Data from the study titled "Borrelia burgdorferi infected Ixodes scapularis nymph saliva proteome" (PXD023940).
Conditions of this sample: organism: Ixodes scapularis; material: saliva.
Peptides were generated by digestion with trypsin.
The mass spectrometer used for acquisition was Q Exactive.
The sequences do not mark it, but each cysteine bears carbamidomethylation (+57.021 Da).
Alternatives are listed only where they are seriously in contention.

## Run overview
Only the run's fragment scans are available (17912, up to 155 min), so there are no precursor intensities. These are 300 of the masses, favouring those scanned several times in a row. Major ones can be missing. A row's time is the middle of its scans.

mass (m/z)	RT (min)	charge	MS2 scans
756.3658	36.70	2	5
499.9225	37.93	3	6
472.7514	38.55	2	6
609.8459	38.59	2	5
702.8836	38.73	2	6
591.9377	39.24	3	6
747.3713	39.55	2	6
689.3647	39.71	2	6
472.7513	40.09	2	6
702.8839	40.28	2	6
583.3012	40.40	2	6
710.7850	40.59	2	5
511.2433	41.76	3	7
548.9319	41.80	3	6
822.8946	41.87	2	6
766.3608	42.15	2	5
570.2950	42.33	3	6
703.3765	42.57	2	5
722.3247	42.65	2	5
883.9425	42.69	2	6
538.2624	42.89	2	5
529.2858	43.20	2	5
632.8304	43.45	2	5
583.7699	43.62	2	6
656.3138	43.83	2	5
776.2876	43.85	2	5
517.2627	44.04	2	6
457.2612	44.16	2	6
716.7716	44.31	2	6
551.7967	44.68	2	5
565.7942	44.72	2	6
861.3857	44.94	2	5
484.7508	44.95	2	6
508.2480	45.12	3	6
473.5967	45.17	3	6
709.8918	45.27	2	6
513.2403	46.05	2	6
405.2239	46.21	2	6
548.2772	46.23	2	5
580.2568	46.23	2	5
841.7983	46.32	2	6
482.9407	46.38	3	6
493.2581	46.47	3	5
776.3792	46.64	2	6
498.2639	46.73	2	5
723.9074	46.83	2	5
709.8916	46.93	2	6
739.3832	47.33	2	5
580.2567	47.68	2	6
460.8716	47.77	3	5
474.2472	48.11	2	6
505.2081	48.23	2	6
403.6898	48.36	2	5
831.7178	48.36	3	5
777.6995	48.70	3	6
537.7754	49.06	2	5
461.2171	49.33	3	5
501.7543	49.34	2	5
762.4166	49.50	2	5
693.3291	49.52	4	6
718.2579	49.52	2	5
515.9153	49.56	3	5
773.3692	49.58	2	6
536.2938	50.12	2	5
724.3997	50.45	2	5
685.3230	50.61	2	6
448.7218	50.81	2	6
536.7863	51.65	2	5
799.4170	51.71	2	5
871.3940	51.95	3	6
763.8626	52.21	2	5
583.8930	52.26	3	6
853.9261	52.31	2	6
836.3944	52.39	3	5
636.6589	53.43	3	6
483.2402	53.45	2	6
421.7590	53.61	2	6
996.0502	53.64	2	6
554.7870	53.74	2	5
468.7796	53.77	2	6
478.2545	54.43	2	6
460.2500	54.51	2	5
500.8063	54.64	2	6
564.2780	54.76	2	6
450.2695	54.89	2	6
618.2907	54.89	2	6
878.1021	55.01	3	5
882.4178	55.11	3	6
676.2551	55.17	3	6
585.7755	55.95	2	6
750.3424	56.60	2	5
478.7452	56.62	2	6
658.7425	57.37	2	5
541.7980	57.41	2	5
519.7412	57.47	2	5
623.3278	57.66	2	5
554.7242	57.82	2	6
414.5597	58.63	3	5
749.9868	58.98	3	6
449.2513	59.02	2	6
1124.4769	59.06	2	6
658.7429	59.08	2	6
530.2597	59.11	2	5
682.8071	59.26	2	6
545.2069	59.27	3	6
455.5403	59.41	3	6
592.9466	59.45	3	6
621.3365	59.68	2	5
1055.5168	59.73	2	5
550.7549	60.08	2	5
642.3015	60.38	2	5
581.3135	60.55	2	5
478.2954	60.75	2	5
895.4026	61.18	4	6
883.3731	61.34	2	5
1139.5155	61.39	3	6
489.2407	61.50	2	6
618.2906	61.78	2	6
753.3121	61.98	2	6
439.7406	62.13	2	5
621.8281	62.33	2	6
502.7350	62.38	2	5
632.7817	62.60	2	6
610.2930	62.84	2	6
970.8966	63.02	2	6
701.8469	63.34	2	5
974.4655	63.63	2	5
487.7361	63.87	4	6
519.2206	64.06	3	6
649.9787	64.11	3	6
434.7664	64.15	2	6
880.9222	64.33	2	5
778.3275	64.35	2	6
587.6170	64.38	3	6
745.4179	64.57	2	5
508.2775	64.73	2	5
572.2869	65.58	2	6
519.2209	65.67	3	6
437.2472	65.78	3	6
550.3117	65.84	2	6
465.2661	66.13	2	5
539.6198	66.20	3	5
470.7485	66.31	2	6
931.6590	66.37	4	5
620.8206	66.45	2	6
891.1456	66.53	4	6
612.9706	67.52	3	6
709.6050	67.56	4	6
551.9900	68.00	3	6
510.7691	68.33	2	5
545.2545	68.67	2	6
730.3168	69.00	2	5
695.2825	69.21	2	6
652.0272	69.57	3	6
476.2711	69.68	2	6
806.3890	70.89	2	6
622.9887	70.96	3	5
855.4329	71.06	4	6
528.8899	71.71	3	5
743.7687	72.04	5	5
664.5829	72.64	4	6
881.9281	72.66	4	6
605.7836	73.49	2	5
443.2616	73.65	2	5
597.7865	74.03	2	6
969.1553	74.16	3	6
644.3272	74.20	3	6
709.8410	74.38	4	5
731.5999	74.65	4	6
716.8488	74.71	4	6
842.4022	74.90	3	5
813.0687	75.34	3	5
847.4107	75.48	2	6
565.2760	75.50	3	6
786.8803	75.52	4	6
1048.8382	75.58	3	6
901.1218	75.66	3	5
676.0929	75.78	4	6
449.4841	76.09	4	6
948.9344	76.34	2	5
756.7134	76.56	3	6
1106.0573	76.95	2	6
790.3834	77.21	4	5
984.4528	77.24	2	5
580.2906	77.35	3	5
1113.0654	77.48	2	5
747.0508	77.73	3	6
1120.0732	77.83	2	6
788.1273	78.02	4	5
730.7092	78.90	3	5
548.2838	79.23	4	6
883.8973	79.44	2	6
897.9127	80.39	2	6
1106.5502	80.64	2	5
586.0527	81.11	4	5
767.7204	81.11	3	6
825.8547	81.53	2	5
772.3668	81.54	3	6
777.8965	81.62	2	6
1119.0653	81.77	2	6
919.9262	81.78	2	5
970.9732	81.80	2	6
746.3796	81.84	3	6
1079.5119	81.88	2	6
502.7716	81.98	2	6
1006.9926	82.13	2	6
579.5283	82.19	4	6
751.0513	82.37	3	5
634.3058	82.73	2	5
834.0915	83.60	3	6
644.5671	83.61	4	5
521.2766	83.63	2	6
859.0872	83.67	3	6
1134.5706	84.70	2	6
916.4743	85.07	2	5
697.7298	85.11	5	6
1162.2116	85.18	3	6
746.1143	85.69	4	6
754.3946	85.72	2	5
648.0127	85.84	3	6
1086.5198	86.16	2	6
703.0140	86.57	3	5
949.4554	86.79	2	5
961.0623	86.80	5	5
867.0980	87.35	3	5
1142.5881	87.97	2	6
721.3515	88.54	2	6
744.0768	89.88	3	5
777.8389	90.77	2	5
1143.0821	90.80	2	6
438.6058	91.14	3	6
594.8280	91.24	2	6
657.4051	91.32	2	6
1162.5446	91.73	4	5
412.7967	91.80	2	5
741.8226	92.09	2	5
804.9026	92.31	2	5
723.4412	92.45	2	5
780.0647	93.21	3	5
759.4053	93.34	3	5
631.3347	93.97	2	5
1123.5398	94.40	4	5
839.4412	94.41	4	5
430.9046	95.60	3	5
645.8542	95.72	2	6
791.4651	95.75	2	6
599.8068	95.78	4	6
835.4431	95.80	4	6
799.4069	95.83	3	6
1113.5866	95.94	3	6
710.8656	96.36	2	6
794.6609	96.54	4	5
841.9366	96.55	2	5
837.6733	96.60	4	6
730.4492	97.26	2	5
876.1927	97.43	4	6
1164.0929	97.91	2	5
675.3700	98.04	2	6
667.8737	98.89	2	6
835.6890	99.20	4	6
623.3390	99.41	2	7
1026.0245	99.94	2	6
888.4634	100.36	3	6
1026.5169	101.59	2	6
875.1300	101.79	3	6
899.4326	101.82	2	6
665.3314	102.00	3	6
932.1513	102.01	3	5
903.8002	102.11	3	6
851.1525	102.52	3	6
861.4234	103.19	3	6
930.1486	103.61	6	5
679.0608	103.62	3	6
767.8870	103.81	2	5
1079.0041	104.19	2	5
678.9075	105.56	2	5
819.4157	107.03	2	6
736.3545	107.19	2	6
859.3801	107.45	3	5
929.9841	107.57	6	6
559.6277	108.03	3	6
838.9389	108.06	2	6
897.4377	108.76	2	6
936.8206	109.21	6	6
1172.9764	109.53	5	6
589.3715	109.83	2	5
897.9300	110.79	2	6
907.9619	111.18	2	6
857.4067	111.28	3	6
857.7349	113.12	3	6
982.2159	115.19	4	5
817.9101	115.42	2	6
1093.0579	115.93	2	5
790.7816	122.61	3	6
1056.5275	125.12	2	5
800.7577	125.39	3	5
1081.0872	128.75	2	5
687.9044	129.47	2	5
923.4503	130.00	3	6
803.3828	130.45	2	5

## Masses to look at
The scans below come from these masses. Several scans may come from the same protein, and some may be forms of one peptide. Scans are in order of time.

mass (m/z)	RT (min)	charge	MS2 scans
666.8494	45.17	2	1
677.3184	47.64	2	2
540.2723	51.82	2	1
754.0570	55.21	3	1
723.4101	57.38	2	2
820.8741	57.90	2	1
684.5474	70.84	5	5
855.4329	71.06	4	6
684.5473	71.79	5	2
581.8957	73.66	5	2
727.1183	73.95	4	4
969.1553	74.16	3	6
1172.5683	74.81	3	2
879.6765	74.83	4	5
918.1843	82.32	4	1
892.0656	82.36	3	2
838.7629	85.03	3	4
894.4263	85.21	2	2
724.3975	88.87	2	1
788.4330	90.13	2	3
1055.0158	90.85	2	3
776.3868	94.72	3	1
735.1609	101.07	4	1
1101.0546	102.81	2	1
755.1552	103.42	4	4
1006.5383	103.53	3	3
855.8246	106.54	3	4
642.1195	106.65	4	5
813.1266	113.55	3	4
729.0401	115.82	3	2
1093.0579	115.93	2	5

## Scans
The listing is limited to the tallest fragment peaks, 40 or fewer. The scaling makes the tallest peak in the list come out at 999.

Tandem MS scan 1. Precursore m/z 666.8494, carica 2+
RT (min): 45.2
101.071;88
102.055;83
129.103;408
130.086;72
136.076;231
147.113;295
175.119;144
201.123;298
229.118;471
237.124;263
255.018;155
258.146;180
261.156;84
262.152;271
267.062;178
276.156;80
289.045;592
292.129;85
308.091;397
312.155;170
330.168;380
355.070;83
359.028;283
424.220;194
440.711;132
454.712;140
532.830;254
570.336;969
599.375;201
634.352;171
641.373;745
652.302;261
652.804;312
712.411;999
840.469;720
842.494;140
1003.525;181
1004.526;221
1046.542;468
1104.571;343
Peak annotations:
y(1): 175.119
y(5): 570.336
y(6): 641.373
y(7): 712.411
y(8): 840.469
y(9): 1003.525
y(10): 1104.571
b(2): 229.118
b(3): 330.168
b(3)-H2O: 312.155
a(2): 201.123
YQ internal: 292.129
Q immonium: 101.071
E immonium: 102.055
Y immonium: 136.076
y(9) isotope: 1004.526
Candidates: {"VETYQAAPAVQR": 0.99}

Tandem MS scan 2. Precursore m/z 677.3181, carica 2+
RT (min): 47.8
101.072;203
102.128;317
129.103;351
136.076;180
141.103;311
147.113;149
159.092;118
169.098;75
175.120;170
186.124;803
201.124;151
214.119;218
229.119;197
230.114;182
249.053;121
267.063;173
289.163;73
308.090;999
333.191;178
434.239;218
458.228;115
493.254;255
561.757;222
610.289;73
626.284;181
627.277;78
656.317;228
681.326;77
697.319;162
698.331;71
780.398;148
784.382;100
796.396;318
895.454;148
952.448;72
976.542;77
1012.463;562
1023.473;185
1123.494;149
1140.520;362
Peak annotations:
y(1): 175.120
y(2): 289.163
y(4): 493.254
y(5): 656.317
y(6): 784.382
y(9): 1012.463
y(10): 1140.520
b(2): 214.119
y(10)-NH3: 1123.494
a(2): 186.124
Q immonium: 101.072
Y immonium: 136.076
Candidates: {"NVQGGNQYGFNR": 0.99}

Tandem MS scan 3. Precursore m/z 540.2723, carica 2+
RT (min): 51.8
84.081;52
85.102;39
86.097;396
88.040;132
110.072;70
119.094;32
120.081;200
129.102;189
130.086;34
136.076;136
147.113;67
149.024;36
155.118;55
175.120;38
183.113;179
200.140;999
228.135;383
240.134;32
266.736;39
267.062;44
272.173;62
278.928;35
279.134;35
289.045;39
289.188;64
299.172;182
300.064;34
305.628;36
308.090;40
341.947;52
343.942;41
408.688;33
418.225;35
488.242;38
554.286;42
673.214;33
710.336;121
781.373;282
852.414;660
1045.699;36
Peak annotations:
y(1): 147.113
y(3): 289.188
y(4): 418.225
y(6): 710.336
y(7): 781.373
y(8): 852.414
b(2): 228.135
b(3): 299.172
y(1)-H2O: 129.102
y(1)-NH3: 130.086
a(2): 200.140
K-NH3 immonium: 84.081
L/I immonium: 86.097
Y immonium: 136.076
Candidates: {"NLAAYEEAAK": 0.99}

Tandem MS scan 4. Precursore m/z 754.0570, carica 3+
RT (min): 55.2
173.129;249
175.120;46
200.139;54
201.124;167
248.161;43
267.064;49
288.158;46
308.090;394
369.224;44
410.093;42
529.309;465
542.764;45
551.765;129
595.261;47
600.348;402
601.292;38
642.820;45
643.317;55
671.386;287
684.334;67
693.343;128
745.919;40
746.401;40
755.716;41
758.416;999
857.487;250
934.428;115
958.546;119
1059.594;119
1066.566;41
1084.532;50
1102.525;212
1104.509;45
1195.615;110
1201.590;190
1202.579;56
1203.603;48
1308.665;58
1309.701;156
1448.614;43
Peak annotations:
y(1): 175.120
y(5): 529.309
y(6): 600.348
y(7): 671.386
y(8): 758.416
y(9): 857.487
y(10): 958.546
y(11): 1059.594
b(2): 201.124
b(3): 288.158
b(9): 934.428
b(11): 1102.525
b(11)²⁺: 551.765
b(12): 1201.590
b(12)²⁺: 601.292
y(14)-NH3: 1309.701
b(11)-H2O²⁺: 542.764
b(13)-H2O²⁺: 642.820
b(14)-H2O²⁺: 693.343
a(2): 173.129
b(13)-H2O²⁺ isotope: 643.317
Candidates: {"TVSTSYHASPAVTTVSAAPAVSR": 0.99}

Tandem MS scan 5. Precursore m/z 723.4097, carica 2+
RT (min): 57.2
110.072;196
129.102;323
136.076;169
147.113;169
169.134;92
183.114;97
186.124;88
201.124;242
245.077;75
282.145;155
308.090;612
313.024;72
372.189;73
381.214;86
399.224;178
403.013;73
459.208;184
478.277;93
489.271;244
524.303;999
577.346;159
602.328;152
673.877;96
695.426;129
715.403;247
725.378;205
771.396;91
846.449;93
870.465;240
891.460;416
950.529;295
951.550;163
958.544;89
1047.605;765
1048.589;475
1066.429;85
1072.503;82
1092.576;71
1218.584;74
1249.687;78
Peak annotations:
y(7): 695.426
y(10): 950.529
y(11): 1047.605
y(11)²⁺: 524.303
y(13): 1249.687
y(14)²⁺: 673.877
b(4): 399.224
b(4)-H2O: 381.214
a(2): 169.134
Candidates: {"VPTTPPGTPVGAVPR": 0.90}

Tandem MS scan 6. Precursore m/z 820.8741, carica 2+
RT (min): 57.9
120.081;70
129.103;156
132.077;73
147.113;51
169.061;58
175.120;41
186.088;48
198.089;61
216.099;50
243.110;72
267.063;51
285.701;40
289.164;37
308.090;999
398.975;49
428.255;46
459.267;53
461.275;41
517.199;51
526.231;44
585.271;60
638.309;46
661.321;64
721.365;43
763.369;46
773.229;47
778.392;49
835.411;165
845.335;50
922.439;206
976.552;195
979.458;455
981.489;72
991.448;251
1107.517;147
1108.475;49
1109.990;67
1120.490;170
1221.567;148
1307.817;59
Peak annotations:
y(1): 175.120
y(2): 289.164
y(4): 459.267
y(6): 721.365
y(7): 778.392
y(8): 835.411
y(9): 922.439
y(10): 979.458
y(11): 1107.517
y(12): 1221.567
b(3): 216.099
b(3)-H2O: 198.089
b(6)-NH3: 517.199
F immonium: 120.081
Candidates: {"GASGFNQGSGGFDAVNR": 0.99}

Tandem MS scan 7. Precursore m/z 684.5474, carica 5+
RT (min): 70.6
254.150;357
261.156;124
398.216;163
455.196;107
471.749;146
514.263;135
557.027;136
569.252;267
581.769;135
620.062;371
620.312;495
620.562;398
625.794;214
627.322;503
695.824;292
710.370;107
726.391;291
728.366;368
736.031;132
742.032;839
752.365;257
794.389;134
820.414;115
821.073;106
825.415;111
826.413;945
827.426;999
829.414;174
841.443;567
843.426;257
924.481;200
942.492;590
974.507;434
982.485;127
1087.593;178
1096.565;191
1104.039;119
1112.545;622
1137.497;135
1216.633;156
Peak annotations:
y(2): 261.156
y(3): 398.216
y(5): 627.322
y(6): 726.391
y(8): 974.507
y(9): 1087.593
y(10): 1216.633
y(17)²⁺: 982.485
y(19)²⁺: 1112.545
y(19)³⁺: 742.032
y(22)³⁺: 826.413
b(5): 514.263
b(7): 728.366
b(8): 841.443
b(9): 942.492
b(9)²⁺: 471.749
b(11): 1096.565
y(19)-NH3²⁺: 1104.039
b(9)-H2O: 924.481
PGV internal: 254.150
Candidates: {"VDGNKVDLTPGVPYSHTAHDVELFTVTQHNK": 0.99}

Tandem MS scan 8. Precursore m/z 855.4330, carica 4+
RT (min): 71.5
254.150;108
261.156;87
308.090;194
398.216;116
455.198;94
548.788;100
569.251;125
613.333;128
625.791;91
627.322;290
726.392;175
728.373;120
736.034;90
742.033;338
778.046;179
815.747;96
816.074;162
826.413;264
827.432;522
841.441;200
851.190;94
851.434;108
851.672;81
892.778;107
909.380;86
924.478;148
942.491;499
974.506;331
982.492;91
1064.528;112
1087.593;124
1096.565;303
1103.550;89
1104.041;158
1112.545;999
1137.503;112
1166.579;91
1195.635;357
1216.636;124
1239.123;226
Same neutral mass as scan 7, in a different charge state. The peaks in common include scan 7's y(6), y(8), y(9), y(10), y(17)²⁺, y(19)²⁺, y(19)³⁺ and y(22)³⁺.
Peak annotations:
y(2): 261.156
y(3): 398.216
y(5): 627.322
y(6): 726.392
y(7): 827.432
y(8): 974.506
y(9): 1087.593
y(10): 1216.636
y(17)²⁺: 982.492
y(19)²⁺: 1112.545
y(19)³⁺: 742.033
y(22)²⁺: 1239.123
y(22)³⁺: 826.413
b(6): 613.333
b(8): 841.441
b(9): 942.491
b(11): 1096.565
b(11)²⁺: 548.788
b(12): 1195.635
b(14)²⁺: 728.373
b(22)³⁺: 778.046
b(23)³⁺: 815.747
y(19)-H2O²⁺: 1103.550
y(19)-NH3²⁺: 1104.041
b(9)-H2O: 924.478
PGV internal: 254.150
b(23)³⁺ isotope: 816.074
Candidates: {"VDGNKVDLTPGVPYSHTAHDVELFTVTQHNK": 0.90}

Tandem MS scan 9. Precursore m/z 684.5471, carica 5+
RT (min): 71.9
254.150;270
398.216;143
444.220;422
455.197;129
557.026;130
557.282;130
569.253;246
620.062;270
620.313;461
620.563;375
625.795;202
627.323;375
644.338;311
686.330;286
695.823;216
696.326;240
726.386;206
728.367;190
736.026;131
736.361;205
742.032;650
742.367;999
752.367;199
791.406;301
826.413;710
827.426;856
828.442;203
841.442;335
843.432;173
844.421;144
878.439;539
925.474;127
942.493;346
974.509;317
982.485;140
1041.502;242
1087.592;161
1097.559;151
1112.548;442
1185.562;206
The same precursor as scan 7. The peaks in common include scan 7's y(5), y(6), y(8), y(9), y(17)²⁺, y(19)²⁺, y(19)³⁺ and y(22)³⁺.
Peak annotations:
y(3): 398.216
y(5): 627.323
y(6): 726.386
y(8): 974.509
y(9): 1087.592
y(17)²⁺: 982.485
y(19)²⁺: 1112.548
y(19)³⁺: 742.032
y(22)³⁺: 826.413
b(7): 728.367
b(8): 841.442
b(9): 942.493
b(9)-NH3: 925.474
PGV internal: 254.150
y(19)³⁺ isotope: 742.367
Candidates: {"VDGNKVDLTPGVPYSHTAHDVELFTVTQHNK": 0.90}

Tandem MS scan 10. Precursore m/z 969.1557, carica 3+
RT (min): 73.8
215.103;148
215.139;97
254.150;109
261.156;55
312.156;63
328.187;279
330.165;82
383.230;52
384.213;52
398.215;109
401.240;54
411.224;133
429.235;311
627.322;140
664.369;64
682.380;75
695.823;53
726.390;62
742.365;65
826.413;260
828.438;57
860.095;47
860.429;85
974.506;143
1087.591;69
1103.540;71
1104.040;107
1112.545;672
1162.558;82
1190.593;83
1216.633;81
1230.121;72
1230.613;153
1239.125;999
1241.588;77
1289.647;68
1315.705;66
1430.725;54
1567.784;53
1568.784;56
Against scan 9, the neutral mass is about 513.25 Da lighter. The peaks in common include scan 9's y(3), y(5), y(6), y(8), y(9) and y(19)²⁺. Shifted by that mass: scan 9's b(8) to 328.187 (b(3) here), b(9) to 429.235 (b(4) here).
Peak annotations:
y(2): 261.156
y(3): 398.215
y(5): 627.322
y(6): 726.390
y(8): 974.506
y(9): 1087.591
y(10): 1216.633
y(11): 1315.705
y(12): 1430.725
y(13): 1567.784
y(19)²⁺: 1112.545
y(22)²⁺: 1239.125
y(23)²⁺: 1289.647
y(23)³⁺: 860.095
b(2): 215.103
b(3): 328.187
b(4): 429.235
b(7): 682.380
b(22)²⁺: 1190.593
y(19)-H2O²⁺: 1103.540
y(19)-NH3²⁺: 1104.040
y(22)-H2O²⁺: 1230.121
y(22)-NH3²⁺: 1230.613
b(4)-H2O: 411.224
b(7)-H2O: 664.369
a(4): 401.240
LT internal: 215.139
PGV internal: 254.150
DLT-H2O internal: 312.156
DLT internal: 330.165
y(23)³⁺ isotope: 860.429
y(13) isotope: 1568.784
Candidates: {"VDLTPGVPYSHTAHDVELFTVTQHNK": 0.99}

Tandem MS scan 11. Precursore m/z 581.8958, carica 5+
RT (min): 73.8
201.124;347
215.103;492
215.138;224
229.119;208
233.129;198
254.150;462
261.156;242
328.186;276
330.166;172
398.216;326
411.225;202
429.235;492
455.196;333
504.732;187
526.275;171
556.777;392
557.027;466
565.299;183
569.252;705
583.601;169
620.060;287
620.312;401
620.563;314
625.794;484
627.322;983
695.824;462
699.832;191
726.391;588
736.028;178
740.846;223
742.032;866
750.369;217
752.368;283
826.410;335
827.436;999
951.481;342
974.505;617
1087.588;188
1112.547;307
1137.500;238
The same neutral mass as scan 10, at another charge and at about the same time. Recurring here: that scan's b(4), y(2), y(3), y(5), y(6), y(8), y(9) and y(19)²⁺.
Peak annotations:
y(2): 261.156
y(3): 398.216
y(4): 526.275
y(5): 627.322
y(6): 726.391
y(7): 827.436
y(8): 974.505
y(9): 1087.588
y(19)²⁺: 1112.547
y(19)³⁺: 742.032
y(22)³⁺: 826.410
b(2): 215.103
b(3): 328.186
b(4): 429.235
b(4)-H2O: 411.225
b(6)-H2O: 565.299
TV internal: 201.124
LT internal: 215.138
DL internal: 229.119
PGV internal: 254.150
DLT internal: 330.166
Candidates: {"VDLTPGVPYSHTAHDVELFTVTQHNK": 0.90}

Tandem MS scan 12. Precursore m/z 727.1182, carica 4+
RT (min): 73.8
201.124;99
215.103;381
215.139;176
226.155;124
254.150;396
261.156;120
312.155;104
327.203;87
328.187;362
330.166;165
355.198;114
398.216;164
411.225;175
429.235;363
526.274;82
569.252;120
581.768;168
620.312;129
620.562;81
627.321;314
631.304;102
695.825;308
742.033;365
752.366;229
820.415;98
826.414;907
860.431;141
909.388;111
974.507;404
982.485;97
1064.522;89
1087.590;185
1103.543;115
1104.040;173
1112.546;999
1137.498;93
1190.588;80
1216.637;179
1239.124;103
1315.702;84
The same neutral mass as scan 11, in a different charge state and at about the same time. Shared peaks include that scan's y(3), y(4), y(5), y(8), y(9), y(19)²⁺, y(19)³⁺ and y(22)³⁺.
Peak annotations:
y(2): 261.156
y(3): 398.216
y(4): 526.274
y(5): 627.321
y(8): 974.507
y(9): 1087.590
y(10): 1216.637
y(11): 1315.702
y(17)²⁺: 982.485
y(19)²⁺: 1112.546
y(19)³⁺: 742.033
y(22)²⁺: 1239.124
y(22)³⁺: 826.414
b(2): 215.103
b(3): 328.187
b(4): 429.235
b(22)²⁺: 1190.588
y(19)-H2O²⁺: 1103.543
y(19)-NH3²⁺: 1104.040
b(4)-H2O: 411.225
TV internal: 201.124
LT internal: 215.139
PGV internal: 254.150
DLT-H2O internal: 312.155
DLT internal: 330.166
TPGV internal: 355.198
Candidates: {"VDLTPGVPYSHTAHDVELFTVTQHNK": 0.99}

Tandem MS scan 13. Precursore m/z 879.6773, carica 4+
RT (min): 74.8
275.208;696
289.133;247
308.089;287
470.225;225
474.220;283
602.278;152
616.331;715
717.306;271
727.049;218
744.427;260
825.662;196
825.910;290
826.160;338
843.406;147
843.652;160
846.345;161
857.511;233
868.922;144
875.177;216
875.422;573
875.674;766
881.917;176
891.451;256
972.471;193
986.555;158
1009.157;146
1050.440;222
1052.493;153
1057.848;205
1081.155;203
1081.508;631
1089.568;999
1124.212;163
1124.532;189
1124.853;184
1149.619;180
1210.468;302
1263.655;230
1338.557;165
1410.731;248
Peak annotations:
y(2): 275.208
y(5): 616.331
y(6): 744.427
y(7): 857.511
y(8): 986.555
y(9): 1149.619
y(10): 1263.655
y(11): 1410.731
y(14)²⁺: 891.451
y(18)²⁺: 1089.568
y(26)³⁺: 1057.848
y(27)⁴⁺: 825.662
b(4): 474.220
b(5): 602.278
b(6): 717.306
b(7): 846.345
b(9): 1050.440
b(10): 1210.468
b(11): 1338.557
precursor-H2O⁴⁺: 875.177
precursor-NH3⁴⁺: 875.422
CK internal: 289.133
KPED internal: 470.225
y(27)⁴⁺ isotope: 825.910
y(27)⁴⁺ 2nd isotope: 826.160
precursor-NH3⁴⁺ isotope: 875.674
Candidates: {"TDKEQDEGFCKPSIVSHFFNYEIKPEDKK": 0.99}

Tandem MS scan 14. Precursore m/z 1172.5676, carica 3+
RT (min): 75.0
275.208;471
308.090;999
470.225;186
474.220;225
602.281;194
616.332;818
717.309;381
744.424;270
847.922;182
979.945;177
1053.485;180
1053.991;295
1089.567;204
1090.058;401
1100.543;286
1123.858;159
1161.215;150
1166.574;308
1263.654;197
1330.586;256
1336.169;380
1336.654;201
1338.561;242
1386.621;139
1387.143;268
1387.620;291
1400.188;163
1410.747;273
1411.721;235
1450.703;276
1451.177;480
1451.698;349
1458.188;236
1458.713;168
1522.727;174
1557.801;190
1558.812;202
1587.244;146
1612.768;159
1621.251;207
Same neutral mass as scan 13, in a different charge state and at about the same time. Recurring here: scan 13's b(6), b(11), y(2), y(5), y(6), y(10), y(11) and y(18)²⁺.
Peak annotations:
y(2): 275.208
y(5): 616.332
y(6): 744.424
y(10): 1263.654
y(11): 1410.747
y(12): 1557.801
y(13)²⁺: 847.922
y(18)²⁺: 1089.567
y(23)²⁺: 1400.188
y(27)³⁺: 1100.543
b(4): 474.220
b(5): 602.281
b(6): 717.309
b(11): 1338.561
b(17)²⁺: 979.945
b(18)²⁺: 1053.485
b(23)²⁺: 1386.621
b(24)²⁺: 1450.703
b(27)²⁺: 1621.251
precursor-H2O³⁺: 1166.574
KPED internal: 470.225
b(18)²⁺ isotope: 1053.991
y(12) isotope: 1558.812
Candidates: {"TDKEQDEGFCKPSIVSHFFNYEIKPEDKK": 0.90}

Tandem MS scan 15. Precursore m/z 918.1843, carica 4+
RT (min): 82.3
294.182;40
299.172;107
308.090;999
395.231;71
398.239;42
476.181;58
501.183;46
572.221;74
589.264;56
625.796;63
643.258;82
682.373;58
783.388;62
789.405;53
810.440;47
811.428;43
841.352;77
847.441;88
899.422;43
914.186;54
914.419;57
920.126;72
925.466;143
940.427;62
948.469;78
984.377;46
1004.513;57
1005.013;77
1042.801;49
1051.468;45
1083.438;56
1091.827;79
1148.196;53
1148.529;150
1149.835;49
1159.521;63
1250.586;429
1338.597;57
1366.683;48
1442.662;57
Peak annotations:
y(2): 294.182
y(3): 395.231
y(7): 810.440
y(8): 925.466
y(13): 1442.662
b(3): 299.172
b(4): 398.239
b(6): 682.373
Candidates: {"NLAVFHEGKDMESQLNLHYGSNCVDQSSITFK selected as M+1": 0.85}

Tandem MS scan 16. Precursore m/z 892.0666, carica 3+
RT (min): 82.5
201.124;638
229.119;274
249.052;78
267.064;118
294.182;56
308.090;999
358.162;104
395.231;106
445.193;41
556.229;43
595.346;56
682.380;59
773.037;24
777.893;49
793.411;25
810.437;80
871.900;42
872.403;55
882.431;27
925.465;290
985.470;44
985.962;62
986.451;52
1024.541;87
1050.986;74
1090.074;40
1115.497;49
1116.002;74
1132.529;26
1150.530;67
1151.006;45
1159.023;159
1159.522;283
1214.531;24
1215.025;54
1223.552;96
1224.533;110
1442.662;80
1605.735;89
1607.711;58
Peak annotations:
y(2): 294.182
y(3): 395.231
y(5): 595.346
y(6): 682.380
y(7): 810.437
y(8): 925.465
y(9): 1024.541
y(13): 1442.662
y(14): 1605.735
y(15)²⁺: 871.900
y(17)²⁺: 985.962
y(7)-NH3: 793.411
b(10)-H2O: 1214.531
y(15)²⁺ isotope: 872.403
Candidates: {"DMESQLN(+0.98)LHYGSNCVDQSSITFK": 0.60, "DMESQ(+0.98)LNLHYGSNCVDQSSITFK": 0.15, "DMESQLNLHYGSNCVDQSSITFK selected as M+1": 0.15}
The extra dalton could be deamidation or an isotope peak.

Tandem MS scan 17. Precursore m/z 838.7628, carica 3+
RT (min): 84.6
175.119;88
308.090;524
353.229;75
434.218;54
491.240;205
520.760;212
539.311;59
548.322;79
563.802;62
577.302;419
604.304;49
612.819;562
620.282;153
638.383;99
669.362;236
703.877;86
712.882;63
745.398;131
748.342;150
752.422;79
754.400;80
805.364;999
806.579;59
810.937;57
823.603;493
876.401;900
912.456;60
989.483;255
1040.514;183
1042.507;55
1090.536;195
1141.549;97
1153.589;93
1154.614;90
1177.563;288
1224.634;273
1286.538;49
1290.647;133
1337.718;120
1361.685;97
Peak annotations:
y(1): 175.119
y(3): 434.218
y(4): 491.240
y(5): 620.282
y(6): 748.342
y(7): 805.364
y(8): 876.401
y(9): 989.483
y(10): 1090.536
y(11): 1177.563
y(12): 1290.647
y(13): 1361.685
b(3): 353.229
b(4): 539.311
b(5): 638.383
b(6): 752.422
b(7): 912.456
b(8): 1040.514
b(8)²⁺: 520.760
b(9): 1153.589
b(9)²⁺: 577.302
b(10): 1224.634
b(10)²⁺: 612.819
b(11): 1337.718
b(11)²⁺: 669.362
b(12)²⁺: 712.882
b(10)-NH3²⁺: 604.304
b(12)-H2O²⁺: 703.877
b(13)-H2O²⁺: 754.400
b(14)-H2O²⁺: 810.937
Candidates: {"RPVWVNCQLALSTLAGQEGCVR": 0.99}

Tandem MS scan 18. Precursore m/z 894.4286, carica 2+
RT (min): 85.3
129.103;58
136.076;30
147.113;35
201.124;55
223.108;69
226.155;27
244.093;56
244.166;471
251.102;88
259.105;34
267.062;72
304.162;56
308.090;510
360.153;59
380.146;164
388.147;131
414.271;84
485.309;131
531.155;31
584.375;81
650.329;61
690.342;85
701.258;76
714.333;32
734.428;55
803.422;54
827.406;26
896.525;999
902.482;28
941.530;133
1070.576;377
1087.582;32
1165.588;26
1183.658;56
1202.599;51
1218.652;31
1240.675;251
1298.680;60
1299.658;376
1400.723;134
Peak annotations:
y(1): 147.113
y(2): 244.166
y(4): 414.271
y(5): 485.309
y(6): 584.375
y(9): 941.530
y(10): 1070.576
y(11): 1183.658
y(12): 1240.675
y(13): 1400.723
b(3): 259.105
b(4): 388.147
y(1)-H2O: 129.103
y(2)-H2O: 226.155
b(5)-NH3: 531.155
b(7)-NH3: 701.258
a(4): 360.153
Candidates: {"GSNECGIEEDIVAGIPK": 0.99}

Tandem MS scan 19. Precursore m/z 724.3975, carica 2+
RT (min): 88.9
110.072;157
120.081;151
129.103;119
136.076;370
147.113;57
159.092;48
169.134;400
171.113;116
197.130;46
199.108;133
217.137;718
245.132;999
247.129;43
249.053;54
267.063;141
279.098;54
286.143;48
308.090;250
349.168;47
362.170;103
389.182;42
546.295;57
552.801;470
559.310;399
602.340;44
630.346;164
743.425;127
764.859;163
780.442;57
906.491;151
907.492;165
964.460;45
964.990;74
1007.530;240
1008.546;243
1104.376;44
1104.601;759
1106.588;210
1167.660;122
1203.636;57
Peak annotations:
y(1): 147.113
y(3): 349.168
y(5): 559.310
y(6): 630.346
y(7): 743.425
y(8): 906.491
y(9): 1007.530
y(10): 1104.601
y(10)²⁺: 552.801
y(11)²⁺: 602.340
b(2): 245.132
y(1)-H2O: 129.103
a(2): 217.137
VP-CO internal: 169.134
PT-CO internal: 171.113
VP internal: 197.130
PT internal: 199.108
PTY internal: 362.170
PTYLA internal: 546.295
Y immonium: 136.076
y(8) isotope: 907.492
Candidates: {"LMVPTYLAPLSDK": 0.99}

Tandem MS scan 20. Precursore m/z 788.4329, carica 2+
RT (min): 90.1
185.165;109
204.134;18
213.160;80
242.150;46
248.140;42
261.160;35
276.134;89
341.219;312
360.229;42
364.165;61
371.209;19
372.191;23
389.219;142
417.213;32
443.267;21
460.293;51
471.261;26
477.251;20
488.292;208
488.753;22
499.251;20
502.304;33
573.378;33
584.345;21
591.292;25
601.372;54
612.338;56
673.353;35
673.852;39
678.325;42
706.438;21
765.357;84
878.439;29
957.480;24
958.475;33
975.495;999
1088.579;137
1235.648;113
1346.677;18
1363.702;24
Peak annotations:
y(2): 204.134
y(3): 364.165
y(4): 477.251
y(5): 591.292
y(6): 678.325
y(7): 765.357
y(8): 878.439
y(9): 975.495
y(10): 1088.579
b(2): 261.160
b(3): 389.219
b(4): 488.292
b(5): 601.372
y(9)-H2O: 957.480
y(9)-NH3: 958.475
b(3)-H2O: 371.209
b(3)-NH3: 372.191
b(4)-NH3: 471.261
b(5)-NH3: 584.345
a(4): 460.293
a(5): 573.378
VL-CO internal: 185.165
VL internal: 213.160
IQ internal: 242.150
IQV internal: 341.219
PLSSN internal: 499.251
PLSSNI internal: 612.338
Candidates: {"FIQVLPLSSNICGK": 0.75}

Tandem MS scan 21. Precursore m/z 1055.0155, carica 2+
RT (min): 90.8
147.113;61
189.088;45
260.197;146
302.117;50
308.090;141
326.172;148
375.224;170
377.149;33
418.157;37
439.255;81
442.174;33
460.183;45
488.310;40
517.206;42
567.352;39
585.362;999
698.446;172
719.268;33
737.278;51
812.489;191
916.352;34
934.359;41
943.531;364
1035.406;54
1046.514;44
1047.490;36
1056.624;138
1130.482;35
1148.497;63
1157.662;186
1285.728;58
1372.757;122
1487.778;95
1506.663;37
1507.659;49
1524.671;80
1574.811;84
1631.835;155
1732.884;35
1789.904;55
Peak annotations:
y(1): 147.113
y(2): 260.197
y(3): 375.224
y(4): 488.310
y(5): 585.362
y(6): 698.446
y(7): 812.489
y(8): 943.531
y(9): 1056.624
y(10): 1157.662
y(11): 1285.728
y(12): 1372.757
y(13): 1487.778
y(14): 1574.811
y(15): 1631.835
y(16): 1732.884
y(17): 1789.904
b(2): 189.088
b(4): 377.149
b(8): 737.278
b(15): 1524.671
y(5)-H2O: 567.352
b(3)-H2O: 302.117
b(5)-H2O: 460.183
b(6)-H2O: 517.206
b(8)-H2O: 719.268
b(10)-H2O: 934.359
b(11)-H2O: 1035.406
b(12)-H2O: 1148.497
b(15)-H2O: 1506.663
PID internal: 326.172
SDSQ internal: 418.157
LPID internal: 439.255
b(15)-H2O isotope: 1507.659
Candidates: {"TSMGTGSDSQTIMNLPIDLK": 0.99}

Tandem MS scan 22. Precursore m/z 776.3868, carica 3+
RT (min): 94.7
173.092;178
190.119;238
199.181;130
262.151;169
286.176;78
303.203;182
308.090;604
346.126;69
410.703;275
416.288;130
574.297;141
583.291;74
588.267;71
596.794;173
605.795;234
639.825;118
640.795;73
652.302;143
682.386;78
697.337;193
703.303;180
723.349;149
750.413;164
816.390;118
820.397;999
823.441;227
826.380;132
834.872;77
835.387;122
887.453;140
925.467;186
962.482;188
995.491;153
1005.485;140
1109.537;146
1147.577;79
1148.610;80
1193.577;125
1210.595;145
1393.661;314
Peak annotations:
y(2): 262.151
y(5): 652.302
y(6): 723.349
y(7): 820.397
y(7)²⁺: 410.703
b(10): 1147.577
b(10)²⁺: 574.297
b(11)²⁺: 639.825
b(12): 1393.661
b(12)²⁺: 697.337
b(8)-H2O: 887.453
Candidates: {"LPELVHDTLEMDIPAQFDSR selected as M+1": 0.90}

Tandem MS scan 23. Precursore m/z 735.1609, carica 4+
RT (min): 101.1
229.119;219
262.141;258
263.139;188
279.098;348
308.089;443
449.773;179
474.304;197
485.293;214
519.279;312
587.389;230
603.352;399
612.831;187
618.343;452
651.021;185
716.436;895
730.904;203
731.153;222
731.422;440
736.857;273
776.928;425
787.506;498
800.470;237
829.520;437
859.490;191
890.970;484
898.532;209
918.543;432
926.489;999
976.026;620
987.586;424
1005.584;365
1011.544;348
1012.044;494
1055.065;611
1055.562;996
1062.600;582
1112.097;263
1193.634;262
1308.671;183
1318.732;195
Peak annotations:
y(2): 262.141
y(4): 519.279
y(5): 618.343
y(6): 731.422
y(7): 859.490
y(12): 1318.732
y(14)²⁺: 776.928
y(16)²⁺: 890.970
y(17)²⁺: 926.489
y(18)²⁺: 976.026
y(18)³⁺: 651.021
y(19)²⁺: 1011.544
y(20)²⁺: 1055.065
b(5): 603.352
b(6): 716.436
b(7): 829.520
b(9): 987.586
b(8)-H2O: 898.532
b(8)-H2O²⁺: 449.773
b(9)-H2O²⁺: 485.293
precursor-NH3⁴⁺: 730.904
LD internal: 229.119
precursor-NH3⁴⁺ isotope: 731.153
y(19)²⁺ isotope: 1012.044
y(20)²⁺ isotope: 1055.562
Candidates: {"KVFLDLLSAVANNPHAAFGLQLVKEDK": 0.99}

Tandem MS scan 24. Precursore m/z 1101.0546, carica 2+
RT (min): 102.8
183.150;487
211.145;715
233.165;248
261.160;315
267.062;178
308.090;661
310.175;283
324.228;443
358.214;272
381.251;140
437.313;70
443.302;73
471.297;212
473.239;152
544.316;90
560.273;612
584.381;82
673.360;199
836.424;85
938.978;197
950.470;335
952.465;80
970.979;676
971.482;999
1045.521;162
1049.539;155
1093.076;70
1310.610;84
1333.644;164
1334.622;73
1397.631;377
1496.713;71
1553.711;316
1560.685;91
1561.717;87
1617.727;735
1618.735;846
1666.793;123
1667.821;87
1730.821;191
Peak annotations:
y(2): 310.175
y(3): 473.239
y(4): 560.273
y(5): 673.360
y(6): 836.424
y(7): 950.470
y(8): 1049.539
y(10): 1310.610
y(11): 1397.631
y(12): 1560.685
y(13): 1617.727
y(14): 1730.821
y(16)²⁺: 970.979
b(2): 261.160
b(3): 358.214
b(4): 471.297
b(5): 584.381
y(11)-CH4SO: 1333.644
y(12)-CH4SO: 1496.713
y(16)-CH4SO²⁺: 938.978
a(2): 233.165
a(4): 443.302
PL-CO internal: 183.150
PL internal: 211.145
PLL internal: 324.228
PLLG internal: 381.251
PLLGY internal: 544.316
y(16)²⁺ isotope: 971.482
y(13) isotope: 1618.735
Candidates: {"IFPLLGYSNM(+15.99)VNYISYYK": 0.99}

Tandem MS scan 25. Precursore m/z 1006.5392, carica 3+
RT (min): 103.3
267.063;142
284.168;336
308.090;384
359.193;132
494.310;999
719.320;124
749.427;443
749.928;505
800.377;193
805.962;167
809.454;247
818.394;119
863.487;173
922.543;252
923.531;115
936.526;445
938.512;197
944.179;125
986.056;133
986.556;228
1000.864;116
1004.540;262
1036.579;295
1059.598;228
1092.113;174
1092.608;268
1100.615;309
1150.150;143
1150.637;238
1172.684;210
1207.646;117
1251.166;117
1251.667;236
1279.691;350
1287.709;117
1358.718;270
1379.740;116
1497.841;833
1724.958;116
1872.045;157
Peak annotations:
y(2): 284.168
y(4): 494.310
y(7): 809.454
y(8): 922.543
y(9): 1059.598
y(10): 1172.684
y(11): 1287.709
y(13): 1497.841
y(13)²⁺: 749.427
y(14)²⁺: 805.962
y(15): 1724.958
y(16): 1872.045
y(16)²⁺: 936.526
y(17)²⁺: 986.056
y(18)²⁺: 1036.579
y(19)²⁺: 1100.615
y(20)²⁺: 1150.150
y(21)²⁺: 1207.646
y(22)²⁺: 1251.166
y(23)²⁺: 1279.691
y(25)²⁺: 1358.718
b(4): 359.193
b(8): 719.320
b(9): 818.394
y(19)-NH3²⁺: 1092.113
b(9)-H2O: 800.377
precursor-NH3³⁺: 1000.864
y(13)²⁺ isotope: 749.928
y(17)²⁺ isotope: 986.556
y(19)-NH3²⁺ isotope: 1092.608
y(22)²⁺ isotope: 1251.667
Candidates: {"TSLGTGSDVQTVFNLPIDLHLTVDPIHK": 0.75}

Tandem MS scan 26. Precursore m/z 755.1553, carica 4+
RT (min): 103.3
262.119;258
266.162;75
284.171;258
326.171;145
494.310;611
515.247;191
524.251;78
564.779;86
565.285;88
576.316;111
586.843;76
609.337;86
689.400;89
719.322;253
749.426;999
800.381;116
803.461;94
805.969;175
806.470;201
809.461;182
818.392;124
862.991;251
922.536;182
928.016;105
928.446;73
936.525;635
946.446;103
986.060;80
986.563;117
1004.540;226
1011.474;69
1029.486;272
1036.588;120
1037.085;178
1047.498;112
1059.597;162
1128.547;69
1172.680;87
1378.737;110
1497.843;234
Peak annotations:
y(2): 284.171
y(4): 494.310
y(5): 609.337
y(7): 809.461
y(8): 922.536
y(9): 1059.597
y(10): 1172.680
y(10)²⁺: 586.843
y(13): 1497.843
y(13)²⁺: 749.426
y(14)²⁺: 805.969
y(15)²⁺: 862.991
y(16)²⁺: 936.525
y(17)²⁺: 986.060
y(18)²⁺: 1036.588
b(8): 719.322
b(9): 818.392
b(10): 946.446
b(11): 1047.498
y(2)-H2O: 266.162
y(16)-NH3²⁺: 928.016
b(9)-H2O: 800.381
b(10)-H2O: 928.446
b(11)-H2O: 1029.486
b(12)-H2O: 1128.547
FN internal: 262.119
PID internal: 326.171
PIDLH internal: 576.316
PIDLHL internal: 689.400
y(14)²⁺ isotope: 806.470
y(17)²⁺ isotope: 986.563
y(18)²⁺ isotope: 1037.085
Candidates: {"TSLGTGSDVQTVFNLPIDLHLTVDPIHK": 0.75}

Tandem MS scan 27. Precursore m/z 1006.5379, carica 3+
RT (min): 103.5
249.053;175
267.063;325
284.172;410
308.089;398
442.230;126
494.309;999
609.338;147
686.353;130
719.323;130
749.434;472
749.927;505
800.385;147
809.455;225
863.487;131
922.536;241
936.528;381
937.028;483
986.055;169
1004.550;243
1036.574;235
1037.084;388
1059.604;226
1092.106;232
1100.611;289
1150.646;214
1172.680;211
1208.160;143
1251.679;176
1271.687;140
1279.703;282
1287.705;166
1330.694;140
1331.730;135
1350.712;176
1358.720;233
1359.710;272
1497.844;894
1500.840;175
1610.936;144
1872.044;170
Peak annotations:
y(2): 284.172
y(4): 494.309
y(5): 609.338
y(7): 809.455
y(8): 922.536
y(9): 1059.604
y(10): 1172.680
y(11): 1287.705
y(13): 1497.844
y(13)²⁺: 749.434
y(14): 1610.936
y(16): 1872.044
y(16)²⁺: 936.528
y(17)²⁺: 986.055
y(18)²⁺: 1036.574
y(19)²⁺: 1100.611
y(23)²⁺: 1279.703
y(25)²⁺: 1358.720
b(8): 719.323
y(19)-NH3²⁺: 1092.106
b(5)-H2O: 442.230
b(9)-H2O: 800.385
y(16)²⁺ isotope: 937.028
y(18)²⁺ isotope: 1037.084
Candidates: {"TSLGTGSDVQTVFNLPIDLHLTVDPIHK": 0.75}

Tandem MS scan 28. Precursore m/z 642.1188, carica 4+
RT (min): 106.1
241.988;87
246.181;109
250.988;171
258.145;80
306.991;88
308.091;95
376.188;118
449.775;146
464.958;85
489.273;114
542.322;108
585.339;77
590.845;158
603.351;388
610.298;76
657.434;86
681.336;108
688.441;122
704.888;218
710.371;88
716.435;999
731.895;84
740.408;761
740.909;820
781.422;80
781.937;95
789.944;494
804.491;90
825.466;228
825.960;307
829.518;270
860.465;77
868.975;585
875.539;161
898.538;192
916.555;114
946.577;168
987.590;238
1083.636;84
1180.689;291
Against scan 23, this peptide measures about 372.17 Da lighter. Recurring here: scan 23's b(5), b(6), b(7) and b(9). Moved by the same mass, divided by the ion's charge: that scan's y(5) to 246.181 (y(2) here), y(12) to 946.577 (y(9) here), y(14)²⁺ to 590.845 (y(11)²⁺ here), y(16)²⁺ to 704.888 (y(13)²⁺ here), y(17)²⁺ to 740.408 (y(14)²⁺ here).
Peak annotations:
y(2): 246.181
y(6): 657.434
y(7): 804.491
y(8): 875.539
y(9): 946.577
y(10): 1083.636
y(10)²⁺: 542.322
y(11): 1180.689
y(11)²⁺: 590.845
y(13)²⁺: 704.888
y(14)²⁺: 740.408
y(15)²⁺: 789.944
y(16)²⁺: 825.466
y(17)²⁺: 868.975
b(5): 603.351
b(6): 716.435
b(7): 829.518
b(8): 916.555
b(9): 987.590
y(14)-NH3²⁺: 731.895
y(15)-NH3²⁺: 781.422
y(17)-NH3²⁺: 860.465
b(5)-H2O: 585.339
b(8)-H2O: 898.538
b(8)-H2O²⁺: 449.775
a(6): 688.441
SAV internal: 258.145
FLD internal: 376.188
FLDL internal: 489.273
y(14)²⁺ isotope: 740.909
Candidates: {"KVFLDLLSAVANNPHAAFGLQLVK": 0.99}

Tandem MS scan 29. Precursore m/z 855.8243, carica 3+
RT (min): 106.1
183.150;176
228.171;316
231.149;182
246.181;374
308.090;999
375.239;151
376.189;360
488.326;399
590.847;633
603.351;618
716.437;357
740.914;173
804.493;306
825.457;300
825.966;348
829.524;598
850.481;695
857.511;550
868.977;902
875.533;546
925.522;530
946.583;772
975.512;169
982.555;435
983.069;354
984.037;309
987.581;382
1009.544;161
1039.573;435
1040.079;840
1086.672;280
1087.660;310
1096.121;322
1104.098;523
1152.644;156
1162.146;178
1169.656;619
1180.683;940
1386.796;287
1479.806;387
Same neutral mass as scan 28, at another charge and at about the same time. Recurring here: scan 28's y(2), y(7), y(8), y(9), y(11), y(11)²⁺, y(16)²⁺ and y(17)²⁺.
Peak annotations:
y(2): 246.181
y(7): 804.493
y(8): 875.533
y(9): 946.583
y(11): 1180.683
y(11)²⁺: 590.847
y(14): 1479.806
y(16)²⁺: 825.457
y(17)²⁺: 868.977
y(18)²⁺: 925.522
y(20)²⁺: 1039.573
y(21)²⁺: 1096.121
y(22)²⁺: 1169.656
b(2): 228.171
b(3): 375.239
b(4): 488.326
b(5): 603.351
b(6): 716.437
b(7): 829.524
b(9): 987.581
b(10): 1086.672
b(20)²⁺: 1040.079
b(21)²⁺: 1104.098
FLD internal: 376.189
y(16)²⁺ isotope: 825.966
Candidates: {"KVFLDLLSAVANNPHAAFGLQLVK": 0.99}

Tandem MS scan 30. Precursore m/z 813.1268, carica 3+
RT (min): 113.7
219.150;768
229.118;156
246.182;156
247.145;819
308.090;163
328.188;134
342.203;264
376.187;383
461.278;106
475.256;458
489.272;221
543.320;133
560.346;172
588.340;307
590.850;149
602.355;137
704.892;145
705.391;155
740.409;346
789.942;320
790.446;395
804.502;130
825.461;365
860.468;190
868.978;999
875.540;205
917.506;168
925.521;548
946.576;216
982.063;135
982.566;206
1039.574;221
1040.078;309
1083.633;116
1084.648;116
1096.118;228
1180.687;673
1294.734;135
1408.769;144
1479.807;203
Relative to scan 28, this peptide measures about 128.09 Da lighter. Shared peaks include that scan's y(10), y(11), y(11)²⁺, y(13)²⁺, y(14)²⁺, y(15)²⁺, y(16)²⁺ and y(17)²⁺. Moved by the same mass: scan 28's b(5) to 475.256 (b(4) here), b(6) to 588.340 (b(5) here).
Peak annotations:
y(2): 246.182
y(7): 804.502
y(8): 875.540
y(9): 946.576
y(10): 1083.633
y(11): 1180.687
y(11)²⁺: 590.850
y(12): 1294.734
y(13): 1408.769
y(13)²⁺: 704.892
y(14): 1479.807
y(14)²⁺: 740.409
y(15)²⁺: 789.942
y(16)²⁺: 825.461
y(17)²⁺: 868.978
y(18)²⁺: 925.521
y(19)²⁺: 982.063
y(20)²⁺: 1039.574
y(21)²⁺: 1096.118
b(2): 247.145
b(4): 475.256
b(5): 588.340
y(17)-NH3²⁺: 860.468
a(2): 219.150
a(5): 560.346
LD internal: 229.118
LDL internal: 342.203
FLD internal: 376.187
FLDL internal: 489.272
y(13)²⁺ isotope: 705.391
y(15)²⁺ isotope: 790.446
y(19)²⁺ isotope: 982.566
y(20)²⁺ isotope: 1040.078
Candidates: {"VFLDLLSAVANNPHAAFGLQLVK": 0.99}

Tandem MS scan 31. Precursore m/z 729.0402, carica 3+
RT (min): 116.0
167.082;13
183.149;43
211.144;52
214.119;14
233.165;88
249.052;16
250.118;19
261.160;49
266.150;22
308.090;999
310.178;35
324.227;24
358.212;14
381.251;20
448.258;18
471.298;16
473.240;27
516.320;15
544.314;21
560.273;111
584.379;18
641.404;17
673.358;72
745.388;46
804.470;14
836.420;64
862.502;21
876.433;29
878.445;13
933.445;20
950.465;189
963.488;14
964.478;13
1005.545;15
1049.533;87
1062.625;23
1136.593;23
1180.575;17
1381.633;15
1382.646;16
Compared with scan 24, the neutral mass is about 16.00 Da lighter. Recurring here: that scan's b(5), y(2), y(3), y(4), y(5), y(6), y(7) and y(8).
Peak annotations:
y(2): 310.178
y(3): 473.240
y(4): 560.273
y(5): 673.358
y(6): 836.420
y(7): 950.465
y(8): 1049.533
y(9): 1180.575
b(2): 261.160
b(3): 358.212
b(4): 471.298
b(5): 584.379
b(6): 641.404
b(7): 804.470
b(9): 1005.545
b(10): 1136.593
y(7)-NH3: 933.445
a(2): 233.165
PLL internal: 324.227
PLLG internal: 381.251
PLLGY internal: 544.314
Candidates: {"IFPLLGYSNMVNYISYYK": 0.99}

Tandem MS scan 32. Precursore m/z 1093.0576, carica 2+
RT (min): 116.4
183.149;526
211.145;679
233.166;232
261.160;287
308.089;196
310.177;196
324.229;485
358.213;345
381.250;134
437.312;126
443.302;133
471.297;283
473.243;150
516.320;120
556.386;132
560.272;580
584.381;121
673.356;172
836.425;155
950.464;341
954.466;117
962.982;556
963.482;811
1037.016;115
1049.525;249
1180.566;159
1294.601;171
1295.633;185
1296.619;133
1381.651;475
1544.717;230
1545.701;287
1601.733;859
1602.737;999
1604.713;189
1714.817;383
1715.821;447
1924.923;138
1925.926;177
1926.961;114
The same neutral mass as scan 31, at another charge and at about the same time. The peaks in common include scan 31's y(2), y(3), y(4), y(5), y(6), y(7), y(8) and y(9).
Peak annotations:
y(2): 310.177
y(3): 473.243
y(4): 560.272
y(5): 673.356
y(6): 836.425
y(7): 950.464
y(8): 1049.525
y(9): 1180.566
y(11): 1381.651
y(12): 1544.717
y(13): 1601.733
y(14): 1714.817
y(16)²⁺: 962.982
b(2): 261.160
b(3): 358.213
b(4): 471.297
b(5): 584.381
y(16)-NH3²⁺: 954.466
a(2): 233.166
a(4): 443.302
a(5): 556.386
PL-CO internal: 183.149
PL internal: 211.145
PLL internal: 324.229
PLLG internal: 381.250
y(16)²⁺ isotope: 963.482
y(13) isotope: 1602.737
y(14) isotope: 1715.821
Candidates: {"IFPLLGYSNMVNYISYYK": 0.99}

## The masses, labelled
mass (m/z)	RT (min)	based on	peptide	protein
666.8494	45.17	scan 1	VETYQAAPAVQR	Secreted salivary gland peptide, putative (B7QH86)
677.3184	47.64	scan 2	NVQGGNQYGFNR	Putative conserved secreted protein (A0A4D5S3K1)
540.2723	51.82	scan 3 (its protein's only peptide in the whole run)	NLAAYEEAAK	Carbon-nitrogen hydrolase, putative (B7PHC3) (rests on one peptide)
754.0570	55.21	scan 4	TVSTSYHASPAVTTVSAAPAVSR	Secreted salivary gland peptide, putative (B7QH86)
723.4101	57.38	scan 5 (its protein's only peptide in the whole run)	VPTTPPGTPVGAVPR	Smoothelin domain-containing protein (B7QHI5) (rests on one peptide)
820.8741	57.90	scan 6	GASGFNQGSGGFDAVNR	Putative conserved secreted protein (A0A4D5S3K1)
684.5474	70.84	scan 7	VDGNKVDLTPGVPYSHTAHDVELFTVTQHNK	a variant or close relative of Putative vitellogenin-2 (A0A4D5RG15)
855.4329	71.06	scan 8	VDGNKVDLTPGVPYSHTAHDVELFTVTQHNK	a variant or close relative of Putative vitellogenin-2 (A0A4D5RG15)
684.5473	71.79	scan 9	VDGNKVDLTPGVPYSHTAHDVELFTVTQHNK	a variant or close relative of Putative vitellogenin-2 (A0A4D5RG15)
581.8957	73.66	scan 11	VDLTPGVPYSHTAHDVELFTVTQHNK	a variant or close relative of Putative vitellogenin-2 (A0A4D5RG15)
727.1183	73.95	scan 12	VDLTPGVPYSHTAHDVELFTVTQHNK	a variant or close relative of Putative vitellogenin-2 (A0A4D5RG15)
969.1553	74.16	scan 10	VDLTPGVPYSHTAHDVELFTVTQHNK	a variant or close relative of Putative vitellogenin-2 (A0A4D5RG15)
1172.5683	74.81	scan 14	TDKEQDEGFCKPSIVSHFFNYEIKPEDKK	a variant or close relative of Putative vitellogenin-2 (A0A4D5RG15)
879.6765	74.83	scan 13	TDKEQDEGFCKPSIVSHFFNYEIKPEDKK	a variant or close relative of Putative vitellogenin-2 (A0A4D5RG15)
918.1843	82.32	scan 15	NLAVFHEGKDMESQLNLHYGSNCVDQSSITFK selected as M+1	a variant or close relative of Putative vitellogenin-2 (A0A4D5RG15)
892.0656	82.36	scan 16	DMESQLN(+0.98)LHYGSNCVDQSSITFK (uncertain)	a variant or close relative of Putative vitellogenin-2 (A0A4D5RG15)
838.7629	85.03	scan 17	RPVWVNCQLALSTLAGQEGCVR	a variant or close relative of Putative vitellogenin-2 (A0A4D5RG15)
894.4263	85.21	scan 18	GSNECGIEEDIVAGIPK	Putative cathepsin b (A0A4D5S272)
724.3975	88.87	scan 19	LMVPTYLAPLSDK	Putative cathepsin b (A0A4D5S272)
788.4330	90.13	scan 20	FIQVLPLSSNICGK (uncertain)	-
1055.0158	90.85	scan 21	TSMGTGSDSQTIMNLPIDLK	a variant or close relative of Putative vitellogenin-2 (A0A4D5RG15)
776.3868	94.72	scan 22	LPELVHDTLEMDIPAQFDSR selected as M+1	Putative cathepsin b (A0A4D5S272)
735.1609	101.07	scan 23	KVFLDLLSAVANNPHAAFGLQLVKEDK	a variant or close relative of Putative vitellogenin-2 (A0A4D5RG15)
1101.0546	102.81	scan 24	IFPLLGYSNM(+15.99)VNYISYYK	a variant or close relative of Putative vitellogenin-2 (A0A4D5RG15)
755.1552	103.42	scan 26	TSLGTGSDVQTVFNLPIDLHLTVDPIHK (uncertain)	-
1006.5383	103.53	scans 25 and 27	TSLGTGSDVQTVFNLPIDLHLTVDPIHK (uncertain)	-
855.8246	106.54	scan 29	KVFLDLLSAVANNPHAAFGLQLVK	a variant or close relative of Putative vitellogenin-2 (A0A4D5RG15)
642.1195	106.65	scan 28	KVFLDLLSAVANNPHAAFGLQLVK	a variant or close relative of Putative vitellogenin-2 (A0A4D5RG15)
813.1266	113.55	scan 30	VFLDLLSAVANNPHAAFGLQLVK	a variant or close relative of Putative vitellogenin-2 (A0A4D5RG15)
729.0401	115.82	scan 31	IFPLLGYSNMVNYISYYK	a variant or close relative of Putative vitellogenin-2 (A0A4D5RG15)
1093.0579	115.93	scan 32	IFPLLGYSNMVNYISYYK	a variant or close relative of Putative vitellogenin-2 (A0A4D5RG15)

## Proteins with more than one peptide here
- Scans 1 and 4: 2 peptides of Secreted salivary gland peptide, putative (8041220, B7QH86). These scans cover residues 60-82 and 207-218 of its 435 residues.
- Scans 2 and 6: 2 peptides of Putative conserved secreted protein (A0A4D5S3K1). These scans cover residues 51-79 of its 136 residues.
- Scans 7, 8, 9, 10, 11, 12, 13, 14, 15, 16, 17, 21, 23, 24, 28, 29, 30, 31 and 32: 11 peptides of Putative vitellogenin-2 (A0A4D5RG15) or of its close relatives.
- Scans 18, 19 and 22: 3 peptides of Putative cathepsin b (A0A4D5S272). These scans cover residues 42-54, 95-114 and 341-357 of its 358 residues.